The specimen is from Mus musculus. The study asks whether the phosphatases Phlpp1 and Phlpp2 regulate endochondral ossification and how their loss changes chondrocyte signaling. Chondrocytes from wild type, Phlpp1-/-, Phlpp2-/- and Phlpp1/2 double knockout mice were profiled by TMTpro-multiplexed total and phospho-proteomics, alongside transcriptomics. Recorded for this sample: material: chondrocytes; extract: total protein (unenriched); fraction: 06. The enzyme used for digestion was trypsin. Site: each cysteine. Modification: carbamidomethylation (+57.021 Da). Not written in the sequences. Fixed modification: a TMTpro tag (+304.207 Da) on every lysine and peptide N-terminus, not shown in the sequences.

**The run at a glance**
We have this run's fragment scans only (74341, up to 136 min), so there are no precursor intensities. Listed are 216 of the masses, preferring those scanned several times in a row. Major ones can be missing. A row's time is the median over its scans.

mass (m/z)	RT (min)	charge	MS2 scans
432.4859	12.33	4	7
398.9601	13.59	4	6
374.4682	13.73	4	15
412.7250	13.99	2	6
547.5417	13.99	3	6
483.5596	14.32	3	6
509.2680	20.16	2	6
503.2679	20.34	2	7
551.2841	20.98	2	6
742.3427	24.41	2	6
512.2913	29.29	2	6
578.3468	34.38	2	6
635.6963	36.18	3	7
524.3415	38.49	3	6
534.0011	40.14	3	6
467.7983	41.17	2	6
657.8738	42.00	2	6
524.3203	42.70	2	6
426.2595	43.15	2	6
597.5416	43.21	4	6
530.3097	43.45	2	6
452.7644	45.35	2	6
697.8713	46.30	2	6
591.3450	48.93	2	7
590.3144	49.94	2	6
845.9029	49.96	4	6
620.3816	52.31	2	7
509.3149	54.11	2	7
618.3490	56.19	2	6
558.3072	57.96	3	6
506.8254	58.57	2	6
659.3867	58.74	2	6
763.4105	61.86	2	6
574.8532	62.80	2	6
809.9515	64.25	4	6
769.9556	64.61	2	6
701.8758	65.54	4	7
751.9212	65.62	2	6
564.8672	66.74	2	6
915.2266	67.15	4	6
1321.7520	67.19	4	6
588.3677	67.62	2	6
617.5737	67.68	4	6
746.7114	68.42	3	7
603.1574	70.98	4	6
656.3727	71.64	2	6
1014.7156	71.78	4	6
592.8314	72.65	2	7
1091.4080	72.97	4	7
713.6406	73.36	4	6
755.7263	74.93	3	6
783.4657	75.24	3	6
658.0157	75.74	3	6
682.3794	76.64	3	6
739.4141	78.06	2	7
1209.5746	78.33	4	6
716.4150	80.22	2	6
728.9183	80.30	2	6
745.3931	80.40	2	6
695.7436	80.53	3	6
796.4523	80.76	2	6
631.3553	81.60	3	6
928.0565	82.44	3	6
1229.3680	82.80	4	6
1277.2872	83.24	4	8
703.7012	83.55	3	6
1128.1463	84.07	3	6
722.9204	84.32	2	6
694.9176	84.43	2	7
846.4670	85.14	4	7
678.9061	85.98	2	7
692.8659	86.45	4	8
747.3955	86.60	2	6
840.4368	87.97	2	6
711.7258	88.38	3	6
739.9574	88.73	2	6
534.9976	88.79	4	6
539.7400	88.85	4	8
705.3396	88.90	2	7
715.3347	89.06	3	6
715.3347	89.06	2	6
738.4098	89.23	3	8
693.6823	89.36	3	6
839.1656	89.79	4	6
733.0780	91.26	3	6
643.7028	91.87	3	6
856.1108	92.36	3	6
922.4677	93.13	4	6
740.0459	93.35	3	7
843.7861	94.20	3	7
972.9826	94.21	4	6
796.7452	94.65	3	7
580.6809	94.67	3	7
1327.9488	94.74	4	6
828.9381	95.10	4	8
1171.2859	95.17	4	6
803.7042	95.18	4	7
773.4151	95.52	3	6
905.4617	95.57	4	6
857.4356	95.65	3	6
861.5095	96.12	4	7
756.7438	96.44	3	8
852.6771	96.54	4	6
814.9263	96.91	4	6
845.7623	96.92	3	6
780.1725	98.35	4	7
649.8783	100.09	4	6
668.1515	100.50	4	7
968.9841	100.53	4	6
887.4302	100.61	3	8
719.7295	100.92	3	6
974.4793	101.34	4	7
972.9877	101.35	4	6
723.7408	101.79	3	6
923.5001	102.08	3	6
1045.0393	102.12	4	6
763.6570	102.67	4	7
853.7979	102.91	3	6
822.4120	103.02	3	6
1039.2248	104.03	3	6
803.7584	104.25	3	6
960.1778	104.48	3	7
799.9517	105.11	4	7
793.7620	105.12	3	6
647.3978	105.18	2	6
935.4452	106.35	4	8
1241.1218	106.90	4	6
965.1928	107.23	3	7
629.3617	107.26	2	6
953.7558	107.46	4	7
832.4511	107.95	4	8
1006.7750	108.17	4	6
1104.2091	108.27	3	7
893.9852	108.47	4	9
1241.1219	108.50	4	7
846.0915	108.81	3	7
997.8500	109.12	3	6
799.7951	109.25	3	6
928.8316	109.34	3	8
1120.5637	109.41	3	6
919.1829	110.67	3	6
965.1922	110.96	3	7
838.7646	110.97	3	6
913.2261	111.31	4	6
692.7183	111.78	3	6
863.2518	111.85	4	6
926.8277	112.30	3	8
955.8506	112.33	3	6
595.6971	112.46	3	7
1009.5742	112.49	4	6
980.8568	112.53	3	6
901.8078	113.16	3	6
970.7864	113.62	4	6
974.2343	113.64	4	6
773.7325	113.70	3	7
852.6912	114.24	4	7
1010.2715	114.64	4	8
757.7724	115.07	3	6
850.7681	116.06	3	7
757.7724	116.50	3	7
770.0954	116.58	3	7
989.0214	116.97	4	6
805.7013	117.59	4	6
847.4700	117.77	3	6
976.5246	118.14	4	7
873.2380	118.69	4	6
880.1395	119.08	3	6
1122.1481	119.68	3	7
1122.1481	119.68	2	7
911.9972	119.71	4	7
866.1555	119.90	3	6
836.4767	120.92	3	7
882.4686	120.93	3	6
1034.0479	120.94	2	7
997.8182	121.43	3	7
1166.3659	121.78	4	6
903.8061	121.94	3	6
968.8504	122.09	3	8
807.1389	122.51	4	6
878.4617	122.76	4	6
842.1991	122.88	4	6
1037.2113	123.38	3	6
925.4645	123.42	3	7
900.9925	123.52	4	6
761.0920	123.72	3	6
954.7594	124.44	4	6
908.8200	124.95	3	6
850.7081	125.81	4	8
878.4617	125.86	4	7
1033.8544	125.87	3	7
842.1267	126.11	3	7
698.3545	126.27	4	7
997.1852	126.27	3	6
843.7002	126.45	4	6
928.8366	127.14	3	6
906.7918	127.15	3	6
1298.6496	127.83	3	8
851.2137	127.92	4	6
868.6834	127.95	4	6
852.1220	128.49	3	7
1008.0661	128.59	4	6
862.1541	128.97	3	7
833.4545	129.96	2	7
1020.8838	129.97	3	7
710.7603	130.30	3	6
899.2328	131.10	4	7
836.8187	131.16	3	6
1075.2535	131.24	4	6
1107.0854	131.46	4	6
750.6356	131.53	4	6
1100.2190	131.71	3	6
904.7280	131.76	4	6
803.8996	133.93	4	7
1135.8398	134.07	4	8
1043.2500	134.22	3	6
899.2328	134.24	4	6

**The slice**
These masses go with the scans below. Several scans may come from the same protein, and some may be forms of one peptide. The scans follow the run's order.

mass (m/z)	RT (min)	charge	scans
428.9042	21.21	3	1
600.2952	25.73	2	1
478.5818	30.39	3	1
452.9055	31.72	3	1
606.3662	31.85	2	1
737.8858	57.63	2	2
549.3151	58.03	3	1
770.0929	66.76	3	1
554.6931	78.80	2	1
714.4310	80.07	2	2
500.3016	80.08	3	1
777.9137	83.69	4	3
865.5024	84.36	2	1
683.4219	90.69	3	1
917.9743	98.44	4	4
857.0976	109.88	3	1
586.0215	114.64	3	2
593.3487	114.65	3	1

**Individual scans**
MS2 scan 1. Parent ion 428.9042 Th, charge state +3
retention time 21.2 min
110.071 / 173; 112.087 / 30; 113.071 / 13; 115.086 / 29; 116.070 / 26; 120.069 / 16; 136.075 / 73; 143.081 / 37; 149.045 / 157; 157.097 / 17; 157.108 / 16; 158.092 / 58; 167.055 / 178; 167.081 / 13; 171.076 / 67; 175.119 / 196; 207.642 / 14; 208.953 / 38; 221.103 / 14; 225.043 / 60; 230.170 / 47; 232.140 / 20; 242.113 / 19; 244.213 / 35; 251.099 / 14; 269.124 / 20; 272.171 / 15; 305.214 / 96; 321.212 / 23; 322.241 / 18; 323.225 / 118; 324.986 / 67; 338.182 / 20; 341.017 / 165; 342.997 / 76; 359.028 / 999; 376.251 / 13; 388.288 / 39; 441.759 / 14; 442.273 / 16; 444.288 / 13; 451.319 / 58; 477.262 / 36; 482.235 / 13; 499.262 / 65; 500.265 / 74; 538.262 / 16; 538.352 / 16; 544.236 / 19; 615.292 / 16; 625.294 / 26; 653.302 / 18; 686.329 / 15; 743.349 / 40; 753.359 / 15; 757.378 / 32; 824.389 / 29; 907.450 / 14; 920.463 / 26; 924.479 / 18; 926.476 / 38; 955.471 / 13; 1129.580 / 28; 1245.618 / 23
Matches:
* RAQSYAER | probable, 90%
Source protein: Phosphoribosyl pyrophosphate synthase-associated protein 1 (Prpsap1, Q9D0M1)
Fragment assignments:
y1	175.12
y4	538.26
y5	625.29
y6	753.36
y7	824.39
y1-H2O	157.11
y1-NH3	158.09
imm R-NH3	112.09
imm Y	136.08
cleaved tag	305.21

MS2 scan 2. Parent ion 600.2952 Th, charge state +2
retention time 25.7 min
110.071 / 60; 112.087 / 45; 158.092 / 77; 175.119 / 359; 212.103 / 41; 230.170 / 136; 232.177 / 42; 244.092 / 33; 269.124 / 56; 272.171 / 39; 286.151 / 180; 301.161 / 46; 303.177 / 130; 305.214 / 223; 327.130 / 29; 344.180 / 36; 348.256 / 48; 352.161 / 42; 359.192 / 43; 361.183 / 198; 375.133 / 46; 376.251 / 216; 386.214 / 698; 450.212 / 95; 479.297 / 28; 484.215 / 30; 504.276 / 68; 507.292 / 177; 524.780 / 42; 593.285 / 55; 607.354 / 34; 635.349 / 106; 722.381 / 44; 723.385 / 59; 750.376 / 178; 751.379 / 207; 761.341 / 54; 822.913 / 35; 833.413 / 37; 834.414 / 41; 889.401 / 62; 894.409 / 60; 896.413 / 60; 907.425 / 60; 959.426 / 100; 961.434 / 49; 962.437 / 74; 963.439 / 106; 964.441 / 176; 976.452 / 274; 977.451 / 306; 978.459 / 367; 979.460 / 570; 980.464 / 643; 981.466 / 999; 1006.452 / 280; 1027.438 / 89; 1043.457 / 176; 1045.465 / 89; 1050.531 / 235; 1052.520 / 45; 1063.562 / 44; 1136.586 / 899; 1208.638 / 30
Matches:
* AMQDM[+15.9949]QR | confident, 99%
Source protein: Opioid growth factor receptor (Ogfr, Q99PG2)
Fragment assignments:
y1	175.12
y2	303.18
y3	450.21
b1	376.25
b2	507.29
b3	635.35
b4	750.38
y1-NH3	158.09
y2-NH3	286.15
y3-CH4SO	386.21
b5-CH4SO	833.41
a1	348.26
a2	479.30
a3	607.35
a4	722.38
imm R-NH3	112.09
cleaved tag	305.21

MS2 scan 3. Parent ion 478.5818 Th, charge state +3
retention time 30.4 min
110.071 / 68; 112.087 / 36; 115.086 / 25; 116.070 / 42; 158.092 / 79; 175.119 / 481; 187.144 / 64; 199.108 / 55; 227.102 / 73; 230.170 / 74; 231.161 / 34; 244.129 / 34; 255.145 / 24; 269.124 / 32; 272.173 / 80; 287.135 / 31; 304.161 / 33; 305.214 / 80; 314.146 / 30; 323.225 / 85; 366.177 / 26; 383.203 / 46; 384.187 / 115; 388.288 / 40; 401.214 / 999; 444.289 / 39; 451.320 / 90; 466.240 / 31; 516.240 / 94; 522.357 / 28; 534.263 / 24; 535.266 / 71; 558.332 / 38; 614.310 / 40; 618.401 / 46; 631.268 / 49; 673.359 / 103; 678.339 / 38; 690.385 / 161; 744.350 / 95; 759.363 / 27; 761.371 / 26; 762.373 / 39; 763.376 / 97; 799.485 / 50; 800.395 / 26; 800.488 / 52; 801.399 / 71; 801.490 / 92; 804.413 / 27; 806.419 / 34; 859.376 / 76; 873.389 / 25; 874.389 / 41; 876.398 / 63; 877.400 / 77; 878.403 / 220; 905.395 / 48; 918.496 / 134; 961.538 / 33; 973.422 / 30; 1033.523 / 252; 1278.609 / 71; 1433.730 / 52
Matches:
* RNDLDDPER | confident, 99%
Source protein: Splicing factor 3B subunit 3 (Sf3b3, Q921M3)
Fragment assignments:
y1	175.12
y2	304.16
y3	401.21
y4	516.24
y5	631.27
y6	744.35
y7	859.38
y8	973.42
b1 2+	231.16
b3	690.39
b5	918.50
b6	1033.52
y1-NH3	158.09
y2-NH3	287.14
y3-H2O	383.20
y3-NH3	384.19
b2-NH3	558.33
b3-NH3	673.36
p	1433.73
int PE-CO	199.11
int PE	227.10
imm R-NH3	112.09
cleaved tag	305.21

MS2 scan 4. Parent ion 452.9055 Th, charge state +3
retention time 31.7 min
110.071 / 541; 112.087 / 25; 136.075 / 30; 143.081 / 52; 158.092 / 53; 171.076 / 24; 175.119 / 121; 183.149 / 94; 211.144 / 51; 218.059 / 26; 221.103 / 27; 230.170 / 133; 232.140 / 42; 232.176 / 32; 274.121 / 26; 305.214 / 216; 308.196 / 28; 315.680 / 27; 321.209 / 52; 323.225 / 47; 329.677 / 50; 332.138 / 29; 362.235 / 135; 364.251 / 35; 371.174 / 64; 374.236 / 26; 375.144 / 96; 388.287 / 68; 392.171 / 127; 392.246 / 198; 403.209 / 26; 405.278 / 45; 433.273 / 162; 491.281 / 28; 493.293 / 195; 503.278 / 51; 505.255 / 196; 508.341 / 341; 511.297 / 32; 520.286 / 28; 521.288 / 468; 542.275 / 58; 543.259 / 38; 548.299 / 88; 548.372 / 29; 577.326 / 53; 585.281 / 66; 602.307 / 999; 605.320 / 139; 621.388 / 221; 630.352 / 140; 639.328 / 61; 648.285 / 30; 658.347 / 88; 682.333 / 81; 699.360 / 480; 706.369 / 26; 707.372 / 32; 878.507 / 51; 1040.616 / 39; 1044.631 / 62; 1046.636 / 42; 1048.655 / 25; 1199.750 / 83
Matches:
* SEHPPLCGR | confident, 99%
Source protein: Splicing factor 3B subunit 3 (Sf3b3, Q921M3)
Fragment assignments:
y1	175.12
y2	232.14
y3	392.17
y4	505.26
y5	602.31
y6	699.36
b1	392.25
b2	521.29
b3	658.35
b3 2+	329.68
y1-NH3	158.09
y3-NH3	375.14
y5-NH3	585.28
y6-NH3	682.33
b2-H2O	503.28
a1	364.25
a2	493.29
a3	630.35
int PL-CO	183.15
int PL	211.14
int CG	218.06
int LC	274.12
int PPL	308.20
int PLC	371.17
imm H	110.07
imm R-NH3	112.09
cleaved tag	305.21

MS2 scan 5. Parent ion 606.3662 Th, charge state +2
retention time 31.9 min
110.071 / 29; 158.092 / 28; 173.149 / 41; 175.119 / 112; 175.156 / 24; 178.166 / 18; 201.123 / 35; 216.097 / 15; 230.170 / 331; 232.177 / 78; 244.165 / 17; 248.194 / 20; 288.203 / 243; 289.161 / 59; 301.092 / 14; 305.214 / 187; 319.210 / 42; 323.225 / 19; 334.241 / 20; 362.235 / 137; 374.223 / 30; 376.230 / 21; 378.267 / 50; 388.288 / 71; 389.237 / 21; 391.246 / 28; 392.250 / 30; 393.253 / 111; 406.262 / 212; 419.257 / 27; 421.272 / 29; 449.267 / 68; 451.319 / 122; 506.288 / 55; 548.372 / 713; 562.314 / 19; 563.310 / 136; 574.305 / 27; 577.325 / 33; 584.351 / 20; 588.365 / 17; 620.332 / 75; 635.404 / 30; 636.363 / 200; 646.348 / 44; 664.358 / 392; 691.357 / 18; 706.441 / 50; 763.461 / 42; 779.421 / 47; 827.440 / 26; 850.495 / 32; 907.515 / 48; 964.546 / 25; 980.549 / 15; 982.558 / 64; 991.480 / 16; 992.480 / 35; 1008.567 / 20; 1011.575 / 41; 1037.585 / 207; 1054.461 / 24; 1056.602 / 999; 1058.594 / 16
Matches:
* GSGGTPK | confident, 99%
Source protein: Cap-specific mRNA (nucleoside-2'-O-)-methyltransferase 1 (Cmtr1, Q9DBC3)
Fragment assignments:
y1	451.32
y2	548.37
y4	706.44
y5	763.46
y6	850.50
b1	362.24
b2	449.27
b3	506.29
b4	563.31
b5	664.36
b5-H2O	646.35
a1	334.24
a2	421.27
a5	636.36
int GGT	216.10
cleaved tag	305.21

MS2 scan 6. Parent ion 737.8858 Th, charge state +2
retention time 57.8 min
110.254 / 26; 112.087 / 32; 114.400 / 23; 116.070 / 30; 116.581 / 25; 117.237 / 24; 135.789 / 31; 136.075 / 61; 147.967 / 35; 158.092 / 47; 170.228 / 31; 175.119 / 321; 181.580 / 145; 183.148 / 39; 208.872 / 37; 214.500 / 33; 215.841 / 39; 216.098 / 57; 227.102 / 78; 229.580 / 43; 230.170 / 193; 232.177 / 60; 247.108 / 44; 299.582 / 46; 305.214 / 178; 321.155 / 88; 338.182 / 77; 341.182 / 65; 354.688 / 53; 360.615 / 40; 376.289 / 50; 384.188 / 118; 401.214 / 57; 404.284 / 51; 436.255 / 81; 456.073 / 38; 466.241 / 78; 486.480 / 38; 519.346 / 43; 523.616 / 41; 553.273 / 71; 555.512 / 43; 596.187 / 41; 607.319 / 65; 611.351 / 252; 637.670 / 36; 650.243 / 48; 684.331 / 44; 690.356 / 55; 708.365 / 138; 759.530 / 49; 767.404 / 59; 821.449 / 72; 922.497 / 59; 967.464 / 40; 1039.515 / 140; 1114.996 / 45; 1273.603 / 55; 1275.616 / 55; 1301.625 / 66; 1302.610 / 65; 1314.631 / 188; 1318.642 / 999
Matches:
* MGNTLTSQYR | confident, 99%
Source protein: Embigin (Emb, P21995)
Fragment assignments:
y1	175.12
y2	338.18
y3	466.24
y4	553.27
y6	767.40
y9	1039.52
b1	436.26
b3	607.32
b4	708.37
b5	821.45
b6	922.50
y1-NH3	158.09
y2-NH3	321.16
b4-H2O	690.36
imm R-NH3	112.09
imm Y	136.08
cleaved tag	305.21

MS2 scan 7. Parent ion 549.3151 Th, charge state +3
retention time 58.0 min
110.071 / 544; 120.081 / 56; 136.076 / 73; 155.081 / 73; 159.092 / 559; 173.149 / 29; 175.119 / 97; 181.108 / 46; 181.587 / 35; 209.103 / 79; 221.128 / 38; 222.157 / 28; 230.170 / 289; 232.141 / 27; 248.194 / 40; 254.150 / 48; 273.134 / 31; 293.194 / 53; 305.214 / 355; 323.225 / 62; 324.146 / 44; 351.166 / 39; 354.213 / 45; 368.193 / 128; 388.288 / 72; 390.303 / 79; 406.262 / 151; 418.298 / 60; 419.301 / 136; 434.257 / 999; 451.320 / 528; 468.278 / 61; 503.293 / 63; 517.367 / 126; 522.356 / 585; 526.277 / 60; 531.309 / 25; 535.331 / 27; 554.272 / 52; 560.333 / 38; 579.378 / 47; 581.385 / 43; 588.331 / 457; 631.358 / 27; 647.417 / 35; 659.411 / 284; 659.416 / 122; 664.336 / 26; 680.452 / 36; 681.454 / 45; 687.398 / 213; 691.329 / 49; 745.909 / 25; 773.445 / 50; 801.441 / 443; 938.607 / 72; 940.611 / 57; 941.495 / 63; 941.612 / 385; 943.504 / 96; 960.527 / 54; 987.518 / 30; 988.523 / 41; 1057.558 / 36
Matches:
* EPGVNWHAK | confident, 99%
Source protein: Opioid growth factor receptor (Ogfr, Q99PG2)
Fragment assignments:
y1	451.32
y2	522.36
y3	659.42
b1	434.26
b2	531.31
b3	588.33
b4	687.40
b5	801.44
b6	987.52
a1	406.26
a3	560.33
a5	773.45
int PG	155.08
int HA-CO	181.11
int HA	209.10
int PGV	254.15
int WH	324.15
int PGVN	368.19
int PGVNW	554.27
int PGVNWH	691.33
imm H	110.07
imm W	159.09
cleaved tag	305.21

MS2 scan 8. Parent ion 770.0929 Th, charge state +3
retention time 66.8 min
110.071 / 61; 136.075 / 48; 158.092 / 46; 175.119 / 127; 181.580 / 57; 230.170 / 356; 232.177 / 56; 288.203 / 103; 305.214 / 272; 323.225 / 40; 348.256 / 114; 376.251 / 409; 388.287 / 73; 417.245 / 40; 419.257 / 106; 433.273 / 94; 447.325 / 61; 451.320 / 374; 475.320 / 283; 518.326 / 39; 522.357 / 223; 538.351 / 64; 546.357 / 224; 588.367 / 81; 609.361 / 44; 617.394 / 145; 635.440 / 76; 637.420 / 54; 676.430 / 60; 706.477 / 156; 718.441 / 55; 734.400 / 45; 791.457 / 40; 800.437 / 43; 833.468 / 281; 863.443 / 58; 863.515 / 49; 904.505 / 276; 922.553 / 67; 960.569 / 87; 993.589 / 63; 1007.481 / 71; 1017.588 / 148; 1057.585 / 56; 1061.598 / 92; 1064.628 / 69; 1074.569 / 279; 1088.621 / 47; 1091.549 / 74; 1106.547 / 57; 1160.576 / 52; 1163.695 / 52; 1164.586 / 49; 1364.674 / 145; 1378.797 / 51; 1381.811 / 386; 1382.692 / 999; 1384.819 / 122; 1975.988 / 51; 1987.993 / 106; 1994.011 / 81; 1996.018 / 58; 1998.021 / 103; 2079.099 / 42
Matches:
* NVSEELDRTPPEVSK | probable, 90%
Source protein: Splicing factor 3B subunit 3 (Sf3b3, Q921M3)
Fragment assignments:
y1	451.32
y2	538.35
y3	637.42
y5	863.52
y6	960.57
y8 2+	609.36
b1	419.26
b2	518.33
b4	734.40
b5	863.44
b7	1091.55
cleaved tag	305.21

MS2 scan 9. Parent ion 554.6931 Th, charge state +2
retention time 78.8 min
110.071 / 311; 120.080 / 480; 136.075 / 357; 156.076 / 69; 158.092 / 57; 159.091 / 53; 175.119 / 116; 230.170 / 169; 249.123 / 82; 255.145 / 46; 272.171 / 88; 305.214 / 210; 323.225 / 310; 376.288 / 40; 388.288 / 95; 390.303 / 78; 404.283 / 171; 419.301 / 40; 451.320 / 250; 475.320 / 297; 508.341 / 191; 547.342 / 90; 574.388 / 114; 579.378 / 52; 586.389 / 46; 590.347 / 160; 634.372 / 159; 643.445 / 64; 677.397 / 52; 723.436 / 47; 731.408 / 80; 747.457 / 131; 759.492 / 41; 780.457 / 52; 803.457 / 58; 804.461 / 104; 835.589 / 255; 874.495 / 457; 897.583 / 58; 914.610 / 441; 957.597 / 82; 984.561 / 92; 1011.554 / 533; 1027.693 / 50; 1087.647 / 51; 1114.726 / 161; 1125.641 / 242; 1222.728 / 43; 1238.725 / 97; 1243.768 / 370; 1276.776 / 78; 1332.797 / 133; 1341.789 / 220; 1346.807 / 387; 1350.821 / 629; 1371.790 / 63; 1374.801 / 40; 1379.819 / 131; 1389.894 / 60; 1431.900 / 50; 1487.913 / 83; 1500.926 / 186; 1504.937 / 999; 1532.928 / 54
Matches: none found

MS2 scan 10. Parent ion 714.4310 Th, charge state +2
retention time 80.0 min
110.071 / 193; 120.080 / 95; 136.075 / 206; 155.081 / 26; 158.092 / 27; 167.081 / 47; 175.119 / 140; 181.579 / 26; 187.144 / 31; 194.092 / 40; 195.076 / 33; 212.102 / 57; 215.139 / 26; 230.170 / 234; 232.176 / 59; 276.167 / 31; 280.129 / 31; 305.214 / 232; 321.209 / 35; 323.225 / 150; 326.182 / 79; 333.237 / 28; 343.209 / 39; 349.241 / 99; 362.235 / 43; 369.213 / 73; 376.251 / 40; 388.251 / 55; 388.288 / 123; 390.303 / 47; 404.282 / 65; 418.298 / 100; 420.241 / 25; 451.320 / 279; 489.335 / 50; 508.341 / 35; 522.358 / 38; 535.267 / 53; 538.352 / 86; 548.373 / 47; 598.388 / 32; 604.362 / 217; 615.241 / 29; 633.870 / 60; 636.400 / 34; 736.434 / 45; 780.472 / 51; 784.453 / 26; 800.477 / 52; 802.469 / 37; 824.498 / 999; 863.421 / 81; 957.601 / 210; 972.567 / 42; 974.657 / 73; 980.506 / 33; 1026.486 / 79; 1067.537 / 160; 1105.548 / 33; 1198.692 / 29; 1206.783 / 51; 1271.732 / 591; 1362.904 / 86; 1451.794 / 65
Matches:
* LADPTVALPAR | confident, 99%
Source protein: Equilibrative nucleoside transporter 1 (Slc29a1, Q9JIM1)
Fragment assignments:
y1	175.12
y3	343.21
y8	824.50
b1	418.30
b2	489.34
b3	604.36
b5	802.47
b7	972.57
y1-NH3	158.09
y3-NH3	326.18
b5-H2O	784.45
a1	390.30
int PTVA	369.21
cleaved tag	305.21

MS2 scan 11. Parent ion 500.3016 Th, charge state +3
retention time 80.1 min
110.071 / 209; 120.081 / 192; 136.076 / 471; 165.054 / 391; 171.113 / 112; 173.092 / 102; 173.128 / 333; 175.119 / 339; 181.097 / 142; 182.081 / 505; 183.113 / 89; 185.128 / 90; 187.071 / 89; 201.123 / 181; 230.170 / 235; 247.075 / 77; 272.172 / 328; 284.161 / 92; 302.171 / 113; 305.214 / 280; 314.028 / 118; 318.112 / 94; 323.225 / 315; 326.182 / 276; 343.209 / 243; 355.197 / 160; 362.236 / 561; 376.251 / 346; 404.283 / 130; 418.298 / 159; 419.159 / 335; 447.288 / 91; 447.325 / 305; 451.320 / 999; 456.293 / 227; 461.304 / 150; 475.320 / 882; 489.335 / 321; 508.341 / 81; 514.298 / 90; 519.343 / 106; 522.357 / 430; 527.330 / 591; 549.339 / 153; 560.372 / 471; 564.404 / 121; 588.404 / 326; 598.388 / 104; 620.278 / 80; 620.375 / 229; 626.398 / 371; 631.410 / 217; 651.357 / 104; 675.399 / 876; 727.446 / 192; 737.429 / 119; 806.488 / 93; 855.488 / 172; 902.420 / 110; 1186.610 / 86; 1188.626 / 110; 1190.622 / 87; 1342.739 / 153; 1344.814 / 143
Compared with scan 10, the neutral mass is about 71.04 Da heavier. The peaks in common include scan 10's y1 and y3. Shifted by that mass: that scan's b1 to 489.34 (b2 here), b2 to 560.37 (b3 here), b3 to 675.40 (b4 here).
Matches:
* ALADPTVALPAR | confident, 99%
Source protein: Equilibrative nucleoside transporter 1 (Slc29a1, Q9JIM1)
Fragment assignments:
y1	175.12
y3	343.21
y4	456.29
y5	527.33
y6	626.40
y7	727.45
b1	376.25
b2	489.34
b3	560.37
b4	675.40
y3-NH3	326.18
y8-H2O	806.49
b6-H2O	855.49
cleaved tag	305.21

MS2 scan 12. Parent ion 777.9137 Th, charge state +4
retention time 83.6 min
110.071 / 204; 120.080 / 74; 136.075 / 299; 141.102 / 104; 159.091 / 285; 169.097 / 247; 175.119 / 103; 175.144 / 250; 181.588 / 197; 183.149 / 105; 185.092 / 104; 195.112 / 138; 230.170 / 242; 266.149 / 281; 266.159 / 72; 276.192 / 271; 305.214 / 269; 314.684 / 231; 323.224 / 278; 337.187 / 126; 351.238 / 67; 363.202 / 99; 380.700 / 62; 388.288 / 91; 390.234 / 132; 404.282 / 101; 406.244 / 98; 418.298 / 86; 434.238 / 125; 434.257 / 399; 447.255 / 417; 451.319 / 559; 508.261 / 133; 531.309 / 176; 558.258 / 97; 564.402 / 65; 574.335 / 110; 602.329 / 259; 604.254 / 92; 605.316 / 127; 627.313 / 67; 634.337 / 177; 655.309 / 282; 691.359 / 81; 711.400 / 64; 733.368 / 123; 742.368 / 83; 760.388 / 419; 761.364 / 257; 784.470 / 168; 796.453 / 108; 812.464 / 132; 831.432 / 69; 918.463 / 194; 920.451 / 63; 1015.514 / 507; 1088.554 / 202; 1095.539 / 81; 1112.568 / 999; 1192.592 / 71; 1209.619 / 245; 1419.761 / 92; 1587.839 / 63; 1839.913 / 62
Matches:
* EPPPAYEPPAPAPAPLPPPSAPSVQSSR | probable, 90%
Source protein: Secretory carrier-associated membrane protein 3 (Scamp3, O35609)
Fragment assignments:
y1	175.12
y7	760.39
y7 2+	380.70
y8	831.43
y9	918.46
y10	1015.51
y10 2+	508.26
y11	1112.57
y12	1209.62
y12 2+	605.32
y14	1419.76
y16	1587.84
b1	434.26
b2	531.31
b5	796.45
b7	1088.55
y11-NH3	1095.54
y12-NH3	1192.59
int PPA	266.15
int PAPA	337.19
int PPPA	363.20
int PPAPA	434.24
int PPAYE	558.26
int PPPAYE	655.31
imm Y	136.08
cleaved tag	305.21

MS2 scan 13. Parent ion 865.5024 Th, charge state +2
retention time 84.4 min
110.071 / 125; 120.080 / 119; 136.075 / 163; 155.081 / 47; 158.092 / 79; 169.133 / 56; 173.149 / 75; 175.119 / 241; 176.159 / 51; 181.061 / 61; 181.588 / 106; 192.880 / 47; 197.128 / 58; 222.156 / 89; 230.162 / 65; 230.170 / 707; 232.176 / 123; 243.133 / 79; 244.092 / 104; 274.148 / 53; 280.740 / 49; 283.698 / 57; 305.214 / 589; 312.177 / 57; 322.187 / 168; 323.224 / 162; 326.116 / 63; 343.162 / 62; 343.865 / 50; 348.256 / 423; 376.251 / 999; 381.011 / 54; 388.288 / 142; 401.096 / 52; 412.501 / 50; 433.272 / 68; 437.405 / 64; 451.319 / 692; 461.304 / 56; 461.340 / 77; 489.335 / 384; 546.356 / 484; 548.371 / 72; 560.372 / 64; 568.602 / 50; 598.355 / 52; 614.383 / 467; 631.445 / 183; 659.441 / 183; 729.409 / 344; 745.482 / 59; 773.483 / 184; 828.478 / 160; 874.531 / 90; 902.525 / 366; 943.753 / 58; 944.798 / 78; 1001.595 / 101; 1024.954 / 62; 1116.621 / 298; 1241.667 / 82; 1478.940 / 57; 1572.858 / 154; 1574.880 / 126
Matches:
* ALGLNEVDYK | confident, 99%
Source protein: Unconventional myosin-VI (Myo6, Q64331)
Fragment assignments:
y1	451.32
y2	614.38
y3	729.41
y4	828.48
y8	1241.67
b1	376.25
b2	489.34
b3	546.36
b4	659.44
b5	773.48
b6	902.53
b7	1001.60
b8	1116.62
a1	348.26
a2	461.34
a4	631.45
a6	874.53
int NE	244.09
int NEV	343.16
imm Y	136.08
cleaved tag	305.21

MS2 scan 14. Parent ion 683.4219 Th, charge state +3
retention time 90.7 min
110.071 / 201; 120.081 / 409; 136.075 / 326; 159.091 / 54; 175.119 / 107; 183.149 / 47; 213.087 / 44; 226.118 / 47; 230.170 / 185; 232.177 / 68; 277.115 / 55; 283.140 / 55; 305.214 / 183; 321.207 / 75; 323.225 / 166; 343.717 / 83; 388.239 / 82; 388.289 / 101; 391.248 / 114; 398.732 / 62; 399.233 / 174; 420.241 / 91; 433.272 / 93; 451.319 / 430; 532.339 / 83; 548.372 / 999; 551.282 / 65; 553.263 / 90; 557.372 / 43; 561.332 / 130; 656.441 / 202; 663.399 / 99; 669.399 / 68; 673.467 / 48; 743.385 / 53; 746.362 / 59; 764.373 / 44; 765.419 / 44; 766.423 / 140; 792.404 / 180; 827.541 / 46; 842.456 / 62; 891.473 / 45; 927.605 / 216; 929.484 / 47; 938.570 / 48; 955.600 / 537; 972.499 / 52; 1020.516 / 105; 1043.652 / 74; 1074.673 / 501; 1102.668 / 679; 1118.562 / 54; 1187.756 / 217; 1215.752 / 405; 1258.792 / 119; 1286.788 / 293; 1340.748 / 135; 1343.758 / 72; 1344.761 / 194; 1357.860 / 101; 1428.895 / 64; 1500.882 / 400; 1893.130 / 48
Matches:
* RIVPGQFLAVDPK | confident, 99%
Source protein: Splicing factor 3B subunit 3 (Sf3b3, Q921M3)
Fragment assignments:
y1	451.32
y2	548.37
y3	663.40
b3	673.47
b5	827.54
b6	955.60
b7	1102.67
b8	1215.75
b9	1286.79
b11	1500.88
b2-NH3	557.37
b3-NH3	656.44
b6-NH3	938.57
a6	927.61
a7	1074.67
a8	1187.76
a9	1258.79
int DP	213.09
int PGQ	283.14
imm F	120.08
cleaved tag	305.21

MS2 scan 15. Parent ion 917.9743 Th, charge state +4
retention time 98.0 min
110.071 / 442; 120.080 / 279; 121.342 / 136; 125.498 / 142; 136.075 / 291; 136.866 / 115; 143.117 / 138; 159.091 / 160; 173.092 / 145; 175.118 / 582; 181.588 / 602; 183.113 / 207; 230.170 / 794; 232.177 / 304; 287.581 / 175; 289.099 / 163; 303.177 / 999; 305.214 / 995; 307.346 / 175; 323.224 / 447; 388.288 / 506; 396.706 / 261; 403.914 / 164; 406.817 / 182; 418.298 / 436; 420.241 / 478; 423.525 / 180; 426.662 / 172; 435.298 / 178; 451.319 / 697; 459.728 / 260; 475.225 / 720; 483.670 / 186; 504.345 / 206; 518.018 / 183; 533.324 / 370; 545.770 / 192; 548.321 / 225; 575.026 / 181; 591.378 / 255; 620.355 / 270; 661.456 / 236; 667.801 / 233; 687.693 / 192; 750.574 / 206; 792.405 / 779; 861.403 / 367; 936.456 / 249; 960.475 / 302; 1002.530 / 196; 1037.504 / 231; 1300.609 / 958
Matches:
* DLSGDSGTAEDLSLLSAKPQDVGTLDGDQR | probable, 90%
Source protein: Opioid growth factor receptor (Ogfr, Q99PG2)
Fragment assignments:
y1	175.12
y2	303.18
y4	475.23
y8	861.40
y9	960.48
y12	1300.61
y16 2+	1002.53
b1	420.24
b2	533.32
b3	620.36
b5	792.41
b7	936.46
b8	1037.50
int SAK	591.38
cleaved tag	305.21

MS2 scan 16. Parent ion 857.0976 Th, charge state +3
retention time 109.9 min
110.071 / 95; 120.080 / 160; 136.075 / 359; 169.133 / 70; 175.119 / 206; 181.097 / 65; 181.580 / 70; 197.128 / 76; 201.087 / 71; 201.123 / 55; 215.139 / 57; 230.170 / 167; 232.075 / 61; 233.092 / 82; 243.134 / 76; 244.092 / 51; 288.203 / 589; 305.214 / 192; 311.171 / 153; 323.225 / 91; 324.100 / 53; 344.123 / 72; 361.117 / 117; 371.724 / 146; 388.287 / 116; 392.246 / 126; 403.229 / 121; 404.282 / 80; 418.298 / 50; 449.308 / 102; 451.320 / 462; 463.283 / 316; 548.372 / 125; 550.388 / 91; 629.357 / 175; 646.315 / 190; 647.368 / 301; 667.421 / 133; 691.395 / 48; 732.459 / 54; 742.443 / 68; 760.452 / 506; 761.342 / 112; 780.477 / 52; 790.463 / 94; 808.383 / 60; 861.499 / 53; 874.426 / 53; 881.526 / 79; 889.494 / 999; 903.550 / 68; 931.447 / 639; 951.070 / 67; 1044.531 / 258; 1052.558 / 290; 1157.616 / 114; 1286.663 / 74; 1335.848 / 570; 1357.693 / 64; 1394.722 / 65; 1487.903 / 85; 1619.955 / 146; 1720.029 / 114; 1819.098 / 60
Matches:
* SAPSLEYCAELLGLDQDDLR | confident, 99%
Source protein: Unconventional myosin-VI (Myo6, Q64331)
Fragment assignments:
y1	175.12
y2	288.20
y3	403.23
y5	646.32
y6	761.34
y7	874.43
y8	931.45
y9	1044.53
y10	1157.62
y11	1286.66
y12	1357.69
b1	392.25
b2	463.28
b4	647.37
b5	760.45
b6	889.49
b7	1052.56
b4-H2O	629.36
b5-H2O	742.44
a5	732.46
a6	861.50
int AE	201.09
int SL	201.12
int LE-CO	215.14
int CA	232.08
int LE	243.13
int DQ	244.09
int YC	324.10
int CAE	361.12
imm Y	136.08
cleaved tag	305.21
Apparently also in the isolation window: VETGVLKPGMVVTFAPVNVTTEVK, charge 4, m/z 857.76; its peaks: y1 451.32, y2 550.39, b4 691.40, y4 780.48, b5 790.46, y5 881.53, b6 903.55, b7 1335.85, b11 1720.03, b12 1819.10

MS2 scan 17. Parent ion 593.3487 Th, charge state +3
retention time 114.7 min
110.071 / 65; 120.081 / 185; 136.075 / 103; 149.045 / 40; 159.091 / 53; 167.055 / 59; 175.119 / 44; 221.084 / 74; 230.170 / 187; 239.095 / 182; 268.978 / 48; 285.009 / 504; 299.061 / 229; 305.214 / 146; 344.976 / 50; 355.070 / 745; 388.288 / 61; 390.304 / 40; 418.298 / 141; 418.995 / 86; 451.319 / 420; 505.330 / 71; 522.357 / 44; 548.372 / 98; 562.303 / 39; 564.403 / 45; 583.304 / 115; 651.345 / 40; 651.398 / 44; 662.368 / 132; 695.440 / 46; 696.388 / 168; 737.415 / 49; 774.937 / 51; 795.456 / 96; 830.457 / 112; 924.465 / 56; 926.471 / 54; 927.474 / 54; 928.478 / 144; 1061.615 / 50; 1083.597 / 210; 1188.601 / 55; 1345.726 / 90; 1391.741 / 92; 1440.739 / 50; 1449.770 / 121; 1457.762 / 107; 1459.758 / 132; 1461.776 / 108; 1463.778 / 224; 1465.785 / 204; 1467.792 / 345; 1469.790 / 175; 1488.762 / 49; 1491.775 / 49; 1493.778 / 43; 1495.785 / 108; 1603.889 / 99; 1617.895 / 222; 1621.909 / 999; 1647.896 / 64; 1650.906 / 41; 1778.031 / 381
Matches:
* LSQILSDFPK and a sodium ion in place of a proton (+21.982 Da), position not fixed by the fragments | possible, 40%
Source protein: GTP-binding protein 4 (Gtpbp4, Q99ME9), if the peptide is right
Fragment assignments:
y1	451.32
y2	548.37
y3	695.44
b1	418.30
b2	505.33
b7	1083.60
a1	390.30
p	1778.03
imm F	120.08
cleaved tag	305.21

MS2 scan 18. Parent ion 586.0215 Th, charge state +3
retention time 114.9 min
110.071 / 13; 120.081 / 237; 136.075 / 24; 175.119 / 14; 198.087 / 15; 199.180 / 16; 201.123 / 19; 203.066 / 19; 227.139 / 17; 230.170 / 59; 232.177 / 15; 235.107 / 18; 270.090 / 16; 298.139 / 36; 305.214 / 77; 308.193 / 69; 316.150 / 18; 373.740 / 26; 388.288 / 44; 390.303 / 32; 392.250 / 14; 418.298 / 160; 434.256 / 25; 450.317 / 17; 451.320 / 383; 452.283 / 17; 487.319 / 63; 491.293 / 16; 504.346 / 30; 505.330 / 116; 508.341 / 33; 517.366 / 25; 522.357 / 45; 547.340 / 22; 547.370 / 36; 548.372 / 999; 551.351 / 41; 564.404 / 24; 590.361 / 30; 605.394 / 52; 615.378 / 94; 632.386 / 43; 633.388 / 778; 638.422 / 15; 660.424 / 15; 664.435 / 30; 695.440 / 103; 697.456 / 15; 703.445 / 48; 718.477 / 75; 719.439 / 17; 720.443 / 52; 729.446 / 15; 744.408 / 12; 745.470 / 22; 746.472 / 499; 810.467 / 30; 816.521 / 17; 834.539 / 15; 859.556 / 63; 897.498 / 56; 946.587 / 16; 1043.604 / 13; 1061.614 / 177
Matches:
* LSQILSDFPK | confident, 99%
Source protein: GTP-binding protein 4 (Gtpbp4, Q99ME9)
Fragment assignments:
y1	451.32
y2	548.37
y3	695.44
y4	810.47
y5	897.50
b1	418.30
b2	505.33
b3	633.39
b4	746.47
b5	859.56
b6	946.59
b7	1061.61
b2-H2O	487.32
b3-H2O	615.38
b4-NH3	729.45
b7-H2O	1043.60
a1	390.30
a3	605.39
a4	718.48
int LS	201.12
int SD	203.07
int LSD-H2O	298.14
int LSD	316.15
imm F	120.08
cleaved tag	305.21

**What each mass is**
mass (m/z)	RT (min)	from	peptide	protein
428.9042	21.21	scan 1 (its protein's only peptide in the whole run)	RAQSYAER	Prpsap1 (rests on one peptide)
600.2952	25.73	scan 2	AMQDM[+15.9949]QR	Ogfr
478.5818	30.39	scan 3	RNDLDDPER	Sf3b3
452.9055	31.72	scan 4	SEHPPLCGR	Sf3b3
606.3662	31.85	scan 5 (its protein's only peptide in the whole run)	GSGGTPK	Cmtr1 (rests on one peptide)
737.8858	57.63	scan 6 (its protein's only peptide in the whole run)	MGNTLTSQYR	Emb (rests on one peptide)
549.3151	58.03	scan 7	EPGVNWHAK	Ogfr
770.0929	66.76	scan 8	NVSEELDRTPPEVSK	Sf3b3
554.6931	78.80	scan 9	unassigned	-
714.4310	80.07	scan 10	LADPTVALPAR	Slc29a1
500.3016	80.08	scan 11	ALADPTVALPAR	Slc29a1
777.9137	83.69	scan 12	EPPPAYEPPAPAPAPLPPPSAPSVQSSR	Scamp3
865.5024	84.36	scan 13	ALGLNEVDYK	Myo6
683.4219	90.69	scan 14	RIVPGQFLAVDPK	Sf3b3
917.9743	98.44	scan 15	DLSGDSGTAEDLSLLSAKPQDVGTLDGDQR	Ogfr
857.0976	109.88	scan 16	SAPSLEYCAELLGLDQDDLR	Myo6
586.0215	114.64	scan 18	LSQILSDFPK	Gtpbp4
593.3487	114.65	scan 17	LSQILSDFPK + a sodium ion in place of a proton (+21.982 Da) (site open) (only a guess)	Gtpbp4, if the peptide is right

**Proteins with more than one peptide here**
- Scans 2, 7 and 15: 3 peptides of Opioid growth factor receptor (Ogfr, Q99PG2). These scans cover residues 58-64, 129-137 and 325-354 of its 633 residues.
- Scans 3, 4, 8 and 14: 4 peptides of Splicing factor 3B subunit 3 (Sf3b3, Q921M3). These scans cover residues 114-126, 275-283, 1150-1158 and 1192-1206 of its 1217 residues.
- Scans 10 and 11: 2 peptides of Equilibrative nucleoside transporter 1 (Slc29a1, Q9JIM1). These scans cover residues 62-73 of its 460 residues.
- Scans 13 and 16: 2 peptides of Unconventional myosin-VI (Myo6, Q64331). These scans cover residues 368-387 and 741-750 of its 1262 residues.